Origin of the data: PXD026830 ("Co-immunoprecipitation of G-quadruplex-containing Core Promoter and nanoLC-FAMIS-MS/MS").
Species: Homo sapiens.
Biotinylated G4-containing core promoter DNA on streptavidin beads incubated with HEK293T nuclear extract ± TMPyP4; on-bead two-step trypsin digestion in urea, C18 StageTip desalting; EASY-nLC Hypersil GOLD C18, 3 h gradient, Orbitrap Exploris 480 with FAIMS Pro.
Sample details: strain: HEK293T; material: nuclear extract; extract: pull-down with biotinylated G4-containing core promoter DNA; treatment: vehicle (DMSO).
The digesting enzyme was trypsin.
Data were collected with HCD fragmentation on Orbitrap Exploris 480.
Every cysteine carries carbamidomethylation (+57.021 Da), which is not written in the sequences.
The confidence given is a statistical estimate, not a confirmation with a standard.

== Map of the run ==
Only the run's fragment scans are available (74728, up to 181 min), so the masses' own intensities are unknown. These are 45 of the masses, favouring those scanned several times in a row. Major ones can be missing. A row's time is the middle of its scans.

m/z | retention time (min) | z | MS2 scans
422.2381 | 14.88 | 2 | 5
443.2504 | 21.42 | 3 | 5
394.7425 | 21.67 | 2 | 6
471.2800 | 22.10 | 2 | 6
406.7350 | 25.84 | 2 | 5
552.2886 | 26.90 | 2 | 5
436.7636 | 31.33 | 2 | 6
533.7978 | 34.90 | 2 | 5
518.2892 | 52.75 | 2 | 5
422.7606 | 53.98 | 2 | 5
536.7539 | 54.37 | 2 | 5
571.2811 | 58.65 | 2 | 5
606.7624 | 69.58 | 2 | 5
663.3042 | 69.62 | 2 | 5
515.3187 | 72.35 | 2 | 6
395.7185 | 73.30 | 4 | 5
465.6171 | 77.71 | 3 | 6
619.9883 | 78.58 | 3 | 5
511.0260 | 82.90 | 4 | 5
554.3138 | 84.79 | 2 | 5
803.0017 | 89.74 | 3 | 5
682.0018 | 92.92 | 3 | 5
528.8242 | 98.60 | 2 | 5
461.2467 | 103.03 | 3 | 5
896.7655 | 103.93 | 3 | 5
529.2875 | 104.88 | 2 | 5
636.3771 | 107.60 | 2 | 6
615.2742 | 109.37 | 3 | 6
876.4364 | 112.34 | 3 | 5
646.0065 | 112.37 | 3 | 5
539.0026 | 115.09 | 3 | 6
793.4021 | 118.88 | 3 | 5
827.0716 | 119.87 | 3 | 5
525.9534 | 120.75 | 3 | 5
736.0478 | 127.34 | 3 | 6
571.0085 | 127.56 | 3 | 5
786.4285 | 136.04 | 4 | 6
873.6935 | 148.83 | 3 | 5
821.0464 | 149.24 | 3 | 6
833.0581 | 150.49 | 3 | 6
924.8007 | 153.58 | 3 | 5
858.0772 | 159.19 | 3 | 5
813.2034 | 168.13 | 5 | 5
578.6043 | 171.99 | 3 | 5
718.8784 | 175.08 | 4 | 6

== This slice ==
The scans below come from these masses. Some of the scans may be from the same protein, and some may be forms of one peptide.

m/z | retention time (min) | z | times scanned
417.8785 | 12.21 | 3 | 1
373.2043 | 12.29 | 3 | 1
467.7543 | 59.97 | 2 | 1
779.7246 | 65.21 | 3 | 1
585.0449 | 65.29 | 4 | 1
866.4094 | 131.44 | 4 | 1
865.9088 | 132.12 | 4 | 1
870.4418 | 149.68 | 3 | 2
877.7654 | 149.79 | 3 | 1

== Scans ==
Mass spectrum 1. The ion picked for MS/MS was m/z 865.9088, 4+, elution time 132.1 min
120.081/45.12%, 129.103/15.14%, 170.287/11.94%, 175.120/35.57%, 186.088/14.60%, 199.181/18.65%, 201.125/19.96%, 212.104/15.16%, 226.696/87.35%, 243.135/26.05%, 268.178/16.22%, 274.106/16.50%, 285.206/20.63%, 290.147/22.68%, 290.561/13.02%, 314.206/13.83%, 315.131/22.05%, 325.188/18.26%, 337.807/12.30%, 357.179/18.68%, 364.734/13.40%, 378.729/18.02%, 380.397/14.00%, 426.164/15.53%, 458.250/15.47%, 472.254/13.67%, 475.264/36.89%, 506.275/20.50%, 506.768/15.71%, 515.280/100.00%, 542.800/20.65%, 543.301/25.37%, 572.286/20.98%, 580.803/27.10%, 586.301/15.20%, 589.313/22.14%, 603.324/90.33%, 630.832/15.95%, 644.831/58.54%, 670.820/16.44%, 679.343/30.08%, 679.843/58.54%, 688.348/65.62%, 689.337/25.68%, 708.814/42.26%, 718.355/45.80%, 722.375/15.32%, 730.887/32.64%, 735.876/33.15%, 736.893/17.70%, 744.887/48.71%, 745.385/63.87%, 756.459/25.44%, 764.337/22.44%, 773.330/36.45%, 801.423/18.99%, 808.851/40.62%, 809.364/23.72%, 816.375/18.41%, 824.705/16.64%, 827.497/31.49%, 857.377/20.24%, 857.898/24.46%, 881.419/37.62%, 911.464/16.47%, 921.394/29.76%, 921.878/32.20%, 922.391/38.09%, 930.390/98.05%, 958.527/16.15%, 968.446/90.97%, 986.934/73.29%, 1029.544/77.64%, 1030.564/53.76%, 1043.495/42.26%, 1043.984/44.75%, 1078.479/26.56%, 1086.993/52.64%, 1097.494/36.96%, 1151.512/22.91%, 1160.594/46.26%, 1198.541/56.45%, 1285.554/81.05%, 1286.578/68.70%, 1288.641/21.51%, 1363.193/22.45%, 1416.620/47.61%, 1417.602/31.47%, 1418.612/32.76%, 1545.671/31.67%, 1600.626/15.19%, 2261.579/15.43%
Identified fragments: y1+ +R = 175.120; y2+ +D = 290.147; y4+ +GK = 475.264; y5+ +Q = 603.324; y6+ +D = 718.355; y7+ +Y = 881.419; y8+ +S = 968.446; y9+ +E = 1097.494; y10+ +T = 1198.541; y11+ +S = 1285.554; y12+ +M = 1416.620; y12++ = 708.814; y13+ +E = 1545.671; y13++ = 773.330; y14++ +A = 808.851; y16++ +EN = 930.390; y17++ +I = 986.934; y18++ +L = 1043.495; y19++ +S = 1086.993; b2+ +KR = 285.206; b6+ = 756.459; b6++ = 378.729; b7+ +A = 827.497; b9+ +SD = 1029.544; b9++ = 515.280; b10+ +M = 1160.594; b10++ = 580.803; b11+ +Q = 1288.641; b11++ = 644.831; b12++ +S = 688.348; b13++ +L = 744.887; b14++ +I = 801.423; y5-NH3+ = 586.301; y13-H2O++ = 764.337; y16-H2O++ = 921.394; y16-NH3++ = 921.878; y19-NH3++ = 1078.479; y25-H2O++ = 1417.602; b2-NH3+ = 268.178; b9-H2O++ = 506.275; b9-NH3++ = 506.768; b10-NH3++ = 572.286; b12-H2O++ = 679.343; b12-NH3++ = 679.843; b13-H2O++ = 735.876; int. NA = 186.088; int. SL = 201.125; int. PN = 212.104; int. IE = 243.135; int. ASD = 274.106; int. ENA = 315.131; int. PNL = 325.188; int. IEN = 357.179; F immonium = 120.081; b13++ 13C = 745.385
Candidate: KRPNLFASDMQSLIENAEMSTESYDQGKDR
How sure: 99%
From: Nucleolar GTP-binding protein 2 (GNL2, Q13823)

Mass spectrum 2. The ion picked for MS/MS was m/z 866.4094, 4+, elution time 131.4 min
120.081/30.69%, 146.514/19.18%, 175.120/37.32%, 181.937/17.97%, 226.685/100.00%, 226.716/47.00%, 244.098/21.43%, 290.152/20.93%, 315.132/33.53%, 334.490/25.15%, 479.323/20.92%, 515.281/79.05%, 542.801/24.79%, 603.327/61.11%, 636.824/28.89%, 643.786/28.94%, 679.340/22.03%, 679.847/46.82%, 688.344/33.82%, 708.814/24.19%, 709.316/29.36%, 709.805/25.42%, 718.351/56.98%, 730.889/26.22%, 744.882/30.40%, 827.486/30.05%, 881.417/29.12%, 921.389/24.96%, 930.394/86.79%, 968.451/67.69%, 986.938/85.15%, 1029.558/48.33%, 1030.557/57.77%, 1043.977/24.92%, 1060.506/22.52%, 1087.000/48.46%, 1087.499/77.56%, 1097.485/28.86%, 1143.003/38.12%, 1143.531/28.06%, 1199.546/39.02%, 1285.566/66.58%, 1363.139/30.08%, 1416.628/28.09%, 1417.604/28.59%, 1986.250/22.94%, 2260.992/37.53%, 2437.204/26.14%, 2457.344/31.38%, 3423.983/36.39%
Identified fragments: y1+ +R = 175.120; y2+ +D = 290.152; y5+ +QGK = 603.327; y6+ +D = 718.351; y7+ +Y = 881.417; y8+ +S = 968.451; y9+ +E = 1097.485; y11+ +ST = 1285.566; y12+ +M = 1416.628; y12++ = 708.814; y16++ = 930.394; y17++ +I = 986.938; y19++ +SL = 1087.000; b7+ = 827.486; b9+ +SD = 1029.558; b9++ = 515.281; b12++ +MQS = 688.344; b13++ +L = 744.882; y16-H2O++ = 921.389; y25-H2O++ = 1417.604; b12-H2O++ = 679.340; b12-NH3++ = 679.847; b24-H2O++ = 1363.139; int. ENA = 315.132; F immonium = 120.081; y12++ 13C = 709.316; b9+ 13C = 1030.557; y19++ 13C = 1087.499
Candidate: KRPNLFASDMQSLIENAEMSTESYDQGKDR selected as M+2
How sure: 90%
From: Nucleolar GTP-binding protein 2 (GNL2, Q13823)

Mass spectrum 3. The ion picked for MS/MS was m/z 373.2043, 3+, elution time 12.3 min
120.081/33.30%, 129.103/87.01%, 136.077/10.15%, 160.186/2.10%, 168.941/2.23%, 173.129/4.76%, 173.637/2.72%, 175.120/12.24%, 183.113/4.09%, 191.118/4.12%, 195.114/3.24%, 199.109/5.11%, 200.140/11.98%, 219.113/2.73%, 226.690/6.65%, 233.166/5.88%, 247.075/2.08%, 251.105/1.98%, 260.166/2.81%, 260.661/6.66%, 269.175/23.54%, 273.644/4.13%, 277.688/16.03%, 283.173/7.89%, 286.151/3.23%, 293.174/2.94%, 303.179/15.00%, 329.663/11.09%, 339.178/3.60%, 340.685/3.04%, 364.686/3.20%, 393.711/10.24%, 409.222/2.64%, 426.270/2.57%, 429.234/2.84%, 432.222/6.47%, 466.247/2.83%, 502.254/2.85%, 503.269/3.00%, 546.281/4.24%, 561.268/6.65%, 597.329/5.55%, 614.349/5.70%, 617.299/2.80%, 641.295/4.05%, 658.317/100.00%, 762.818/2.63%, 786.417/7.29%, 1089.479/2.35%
Identified fragments: y1+ +R = 175.120; y2+ +Q = 303.179; y3+ +E = 432.222; y4+ +E = 561.268; y5+ +P = 658.317; y5++ = 329.663; y6+ +K = 786.417; y6++ = 393.711; y7++ +A = 429.234; y2-NH3+ = 286.151; y5-NH3+ = 641.295; a2+ = 233.166; int. FA-CO = 191.118; int. AK = 200.140; int. FA = 219.113; F immonium = 120.081
Candidate: IFAKPEEQR
How sure: 99%
From: Nucleolar GTP-binding protein 2 (GNL2, Q13823)

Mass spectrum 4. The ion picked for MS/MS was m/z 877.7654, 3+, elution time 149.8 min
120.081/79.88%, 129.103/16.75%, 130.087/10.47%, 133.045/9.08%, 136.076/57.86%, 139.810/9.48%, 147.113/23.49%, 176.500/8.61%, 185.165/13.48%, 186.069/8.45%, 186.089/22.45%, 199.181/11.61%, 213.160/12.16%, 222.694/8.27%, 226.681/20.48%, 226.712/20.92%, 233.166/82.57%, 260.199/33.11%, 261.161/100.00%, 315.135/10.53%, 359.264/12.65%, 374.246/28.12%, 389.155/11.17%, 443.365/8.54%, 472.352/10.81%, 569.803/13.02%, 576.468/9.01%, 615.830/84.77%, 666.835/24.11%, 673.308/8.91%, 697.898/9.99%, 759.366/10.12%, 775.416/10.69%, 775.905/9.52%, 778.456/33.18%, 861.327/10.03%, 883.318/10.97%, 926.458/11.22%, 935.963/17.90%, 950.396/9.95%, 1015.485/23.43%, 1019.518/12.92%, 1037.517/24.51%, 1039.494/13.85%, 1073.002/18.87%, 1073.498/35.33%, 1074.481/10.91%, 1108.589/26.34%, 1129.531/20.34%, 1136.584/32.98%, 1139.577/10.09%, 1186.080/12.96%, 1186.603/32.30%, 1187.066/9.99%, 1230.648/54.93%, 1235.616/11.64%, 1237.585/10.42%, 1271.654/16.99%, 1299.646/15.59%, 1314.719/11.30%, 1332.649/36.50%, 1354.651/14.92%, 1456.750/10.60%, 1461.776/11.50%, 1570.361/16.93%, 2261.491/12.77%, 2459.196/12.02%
Identified fragments: y1+ +K = 147.113; y2+ +L = 260.199; y3+ +V = 359.264; y4+ +I = 472.352; y9+ = 1019.518; y11+ +SE = 1235.616; y12+ +P = 1332.649; y12++ = 666.835; y19++ = 1073.002; y20++ +I = 1129.531; y21++ +L = 1186.080; b2+ +IF = 261.161; b3+ +L = 374.246; b9+ = 1037.517; b10+ +V = 1136.584; b11+ +Y = 1299.646; y1-H2O+ = 129.103; y1-NH3+ = 130.087; a2+ = 233.166; a10+ = 1108.589; a11+ = 1271.654; int. IV-CO = 185.165; int. IV = 213.160; F immonium = 120.081; C(cam) immonium = 133.045; Y immonium = 136.076; y19++ 13C = 1073.498
Candidate: IFLIDCPGVVYPSEDSETDIVLK plus a sodium ion in place of a proton (+21.982 Da), site not determined
How sure: 90%
From: Nucleolar GTP-binding protein 2 (GNL2, Q13823)

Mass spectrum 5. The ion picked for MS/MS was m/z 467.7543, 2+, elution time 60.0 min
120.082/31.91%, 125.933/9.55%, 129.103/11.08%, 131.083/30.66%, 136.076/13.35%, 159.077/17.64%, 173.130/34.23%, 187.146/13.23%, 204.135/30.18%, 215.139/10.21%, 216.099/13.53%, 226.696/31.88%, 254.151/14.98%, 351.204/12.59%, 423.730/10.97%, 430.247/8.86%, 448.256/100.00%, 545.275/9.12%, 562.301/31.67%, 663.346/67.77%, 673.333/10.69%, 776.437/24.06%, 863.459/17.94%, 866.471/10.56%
Identified fragments: y2+ +GK = 204.135; y3+ +F = 351.204; y4+ +P = 448.256; y5+ +N = 562.301; y6+ +T = 663.346; y7+ +L = 776.437; y8+ +S = 863.459; b2+ +AS = 159.077; y1-H2O+ = 129.103; y4-H2O+ = 430.247; y5-NH3+ = 545.275; b3-H2O+ = 254.151; a2+ = 131.083; int. LT-CO = 187.146; int. LT = 215.139; int. TN = 216.099; F immonium = 120.082
Candidate: ASLTNPFGK
How sure: 99%
From: Nucleolar GTP-binding protein 2 (GNL2, Q13823)

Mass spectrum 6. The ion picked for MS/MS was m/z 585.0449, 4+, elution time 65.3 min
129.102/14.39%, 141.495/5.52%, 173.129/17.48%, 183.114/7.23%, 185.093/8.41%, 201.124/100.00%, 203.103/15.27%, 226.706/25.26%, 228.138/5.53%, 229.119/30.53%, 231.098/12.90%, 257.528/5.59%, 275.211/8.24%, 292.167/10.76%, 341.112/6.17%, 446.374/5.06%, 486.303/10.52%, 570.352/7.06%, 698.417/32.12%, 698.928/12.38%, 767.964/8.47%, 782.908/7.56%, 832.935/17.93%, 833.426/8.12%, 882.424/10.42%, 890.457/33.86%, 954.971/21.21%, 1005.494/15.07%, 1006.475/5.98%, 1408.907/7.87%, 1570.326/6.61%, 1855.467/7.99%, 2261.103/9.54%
Identified fragments: y2+ +KK = 275.211; y14++ = 832.935; y15++ +D = 890.457; y16++ +E = 954.971; y17++ +T = 1005.494; b2+ +DL = 229.119; y1-H2O+ = 129.102; a2+ = 201.124; int. TE-CO = 203.103; int. TE = 231.098; int. YK = 292.167
Candidate: DLVTEDTGVRNEAQEEIYKK
How sure: 90%
From: Nucleolar GTP-binding protein 2 (GNL2, Q13823)

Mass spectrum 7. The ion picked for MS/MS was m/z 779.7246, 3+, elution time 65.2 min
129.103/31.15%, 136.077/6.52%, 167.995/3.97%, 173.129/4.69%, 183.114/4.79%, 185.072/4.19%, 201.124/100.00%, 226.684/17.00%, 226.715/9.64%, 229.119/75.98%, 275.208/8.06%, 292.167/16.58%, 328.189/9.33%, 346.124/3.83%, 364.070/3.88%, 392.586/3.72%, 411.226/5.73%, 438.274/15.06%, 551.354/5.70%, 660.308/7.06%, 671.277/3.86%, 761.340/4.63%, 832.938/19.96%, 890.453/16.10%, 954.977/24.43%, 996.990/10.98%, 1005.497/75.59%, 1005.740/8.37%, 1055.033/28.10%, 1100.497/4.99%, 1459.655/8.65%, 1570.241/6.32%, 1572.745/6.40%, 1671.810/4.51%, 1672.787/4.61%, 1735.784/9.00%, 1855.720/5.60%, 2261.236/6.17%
The same neutral mass as scan 6, at another charge and at about the same time. Shared peaks include that scan's b2+, y2+, y14++, y15++, y16++ and y17++.
Identified fragments: y2+ +KK = 275.208; y3+ +Y = 438.274; y4+ +I = 551.354; y14++ = 832.938; y15++ +D = 890.453; y16++ +E = 954.977; y17++ +T = 1005.497; y18++ +V = 1055.033; b2+ +DL = 229.119; b3+ +V = 328.189; y1-H2O+ = 129.103; y17-NH3++ = 996.990; b4-H2O+ = 411.226; a2+ = 201.124; int. YK = 292.167; int. TED = 346.124; Y immonium = 136.077
Candidate: DLVTEDTGVRNEAQEEIYKK
How sure: 90%
From: Nucleolar GTP-binding protein 2 (GNL2, Q13823)

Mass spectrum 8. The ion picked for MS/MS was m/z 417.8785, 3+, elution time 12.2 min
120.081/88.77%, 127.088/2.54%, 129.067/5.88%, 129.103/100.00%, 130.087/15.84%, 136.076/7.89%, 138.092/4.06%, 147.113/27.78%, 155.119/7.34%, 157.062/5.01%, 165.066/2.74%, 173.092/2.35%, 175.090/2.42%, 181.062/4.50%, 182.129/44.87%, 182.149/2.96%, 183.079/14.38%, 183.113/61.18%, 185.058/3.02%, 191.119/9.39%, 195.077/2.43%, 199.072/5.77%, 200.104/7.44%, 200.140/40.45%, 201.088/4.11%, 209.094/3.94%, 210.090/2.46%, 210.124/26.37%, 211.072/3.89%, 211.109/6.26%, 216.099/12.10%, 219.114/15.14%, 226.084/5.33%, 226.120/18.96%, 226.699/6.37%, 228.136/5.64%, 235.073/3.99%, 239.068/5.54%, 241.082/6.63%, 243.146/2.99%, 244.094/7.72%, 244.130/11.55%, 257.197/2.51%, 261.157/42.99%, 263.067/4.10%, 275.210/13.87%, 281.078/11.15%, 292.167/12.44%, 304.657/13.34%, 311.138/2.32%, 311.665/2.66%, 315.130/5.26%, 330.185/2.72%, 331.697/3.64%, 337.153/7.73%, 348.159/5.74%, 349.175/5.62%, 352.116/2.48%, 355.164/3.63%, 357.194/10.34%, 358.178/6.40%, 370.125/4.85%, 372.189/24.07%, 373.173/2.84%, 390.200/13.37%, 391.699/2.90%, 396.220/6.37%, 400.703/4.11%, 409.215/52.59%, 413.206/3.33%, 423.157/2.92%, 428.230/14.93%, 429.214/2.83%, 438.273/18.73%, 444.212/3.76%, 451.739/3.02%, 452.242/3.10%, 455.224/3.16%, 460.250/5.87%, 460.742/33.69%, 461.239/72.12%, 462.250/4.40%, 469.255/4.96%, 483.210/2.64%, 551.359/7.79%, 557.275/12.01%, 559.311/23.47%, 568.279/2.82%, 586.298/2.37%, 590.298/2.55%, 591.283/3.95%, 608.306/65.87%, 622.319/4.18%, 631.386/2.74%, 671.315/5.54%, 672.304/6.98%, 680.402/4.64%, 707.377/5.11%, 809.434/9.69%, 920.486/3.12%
Relative to scan 7, the neutral mass is about 1085.54 Da lighter. Recurring here: that scan's y2+, y3+ and y4+.
Identified fragments: y1+ +K = 147.113; y2+ +K = 275.210; y3+ +Y = 438.273; y4+ +I = 551.359; y5+ +E = 680.402; y7++ +QE = 469.255; b2+ +NE = 244.094; b3+ +A = 315.130; y1-H2O+ = 129.103; y1-NH3+ = 130.087; y2-H2O+ = 257.197; y5-H2O++ = 331.697; y6-H2O++ = 396.220; y7-NH3+ = 920.486; y7-H2O++ = 460.250; y7-NH3++ = 460.742; b2-H2O+ = 226.084; a2+ = 216.099; Y immonium = 136.076
Candidate: NEAQEEIYKK
How sure: 99%
From: Nucleolar GTP-binding protein 2 (GNL2, Q13823)

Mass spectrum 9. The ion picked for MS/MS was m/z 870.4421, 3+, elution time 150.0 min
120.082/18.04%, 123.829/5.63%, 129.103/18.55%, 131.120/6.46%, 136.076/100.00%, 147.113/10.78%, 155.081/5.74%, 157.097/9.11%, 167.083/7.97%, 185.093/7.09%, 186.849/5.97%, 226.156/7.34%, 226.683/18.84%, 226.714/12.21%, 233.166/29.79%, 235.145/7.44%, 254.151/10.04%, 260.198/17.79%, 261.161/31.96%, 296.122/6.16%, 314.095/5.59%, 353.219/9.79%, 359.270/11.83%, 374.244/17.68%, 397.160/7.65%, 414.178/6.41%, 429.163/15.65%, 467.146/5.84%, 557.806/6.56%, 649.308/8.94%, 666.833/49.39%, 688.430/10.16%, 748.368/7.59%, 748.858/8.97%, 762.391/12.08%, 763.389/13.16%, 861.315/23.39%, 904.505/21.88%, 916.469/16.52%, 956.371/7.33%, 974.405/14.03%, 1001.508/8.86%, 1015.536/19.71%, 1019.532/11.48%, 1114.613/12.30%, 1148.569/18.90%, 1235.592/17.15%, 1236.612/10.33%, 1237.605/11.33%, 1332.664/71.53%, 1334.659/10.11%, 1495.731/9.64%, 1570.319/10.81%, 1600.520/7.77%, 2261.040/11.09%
Against scan 4, the neutral mass is about 21.97 Da lighter. The peaks in common include that scan's b3+, y1+, y2+, y3+, y9+, y11+, y12+ and y12++. Moved by the same mass: that scan's b9+ to 1015.536, b10+ to 1114.613.
Identified fragments: y1+ +K = 147.113; y2+ +L = 260.198; y3+ +V = 359.270; y6+ +TDI = 688.430; y8+ +SE = 904.505; y9+ +D = 1019.532; y10+ +E = 1148.569; y11+ +S = 1235.592; y12+ +P = 1332.664; y12++ = 666.833; y13+ +Y = 1495.731; y13++ = 748.368; b2+ +IF = 261.161; b3+ +L = 374.244; b6+ +IDC = 762.391; b8+ +PG = 916.469; b9+ +V = 1015.536; b10+ +V = 1114.613; y1-H2O+ = 129.103; y9-H2O+ = 1001.508; a2+ = 233.166; int. PG = 155.081; int. GV = 157.097; int. PS-H2O = 167.083; int. PS = 185.093; int. PGV = 254.151; int. PGVV = 353.219; int. PSED = 429.163; F immonium = 120.082; Y immonium = 136.076
Candidate: IFLIDCPGVVYPSEDSETDIVLK
How sure: 99%
From: Nucleolar GTP-binding protein 2 (GNL2, Q13823)

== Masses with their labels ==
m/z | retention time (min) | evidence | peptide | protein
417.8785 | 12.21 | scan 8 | NEAQEEIYKK | GNL2
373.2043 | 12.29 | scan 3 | IFAKPEEQR | GNL2
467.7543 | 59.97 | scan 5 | ASLTNPFGK | GNL2
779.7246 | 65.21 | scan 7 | DLVTEDTGVRNEAQEEIYKK | GNL2
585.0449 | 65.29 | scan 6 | DLVTEDTGVRNEAQEEIYKK | GNL2
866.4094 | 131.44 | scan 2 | KRPNLFASDMQSLIENAEMSTESYDQGKDR selected as M+2 | GNL2
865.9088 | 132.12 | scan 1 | KRPNLFASDMQSLIENAEMSTESYDQGKDR | GNL2
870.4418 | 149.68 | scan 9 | IFLIDCPGVVYPSEDSETDIVLK | GNL2
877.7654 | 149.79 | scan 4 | IFLIDCPGVVYPSEDSETDIVLK with a sodium ion in place of a proton (+21.982 Da); the site is not settled | GNL2

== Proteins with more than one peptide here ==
- Scans 1, 2, 3, 4, 5, 6, 7, 8 and 9: 6 peptides of Nucleolar GTP-binding protein 2 (GNL2, Q13823). These scans cover residues 151-200, 283-291, 357-379 and 632-640 of its 731 residues.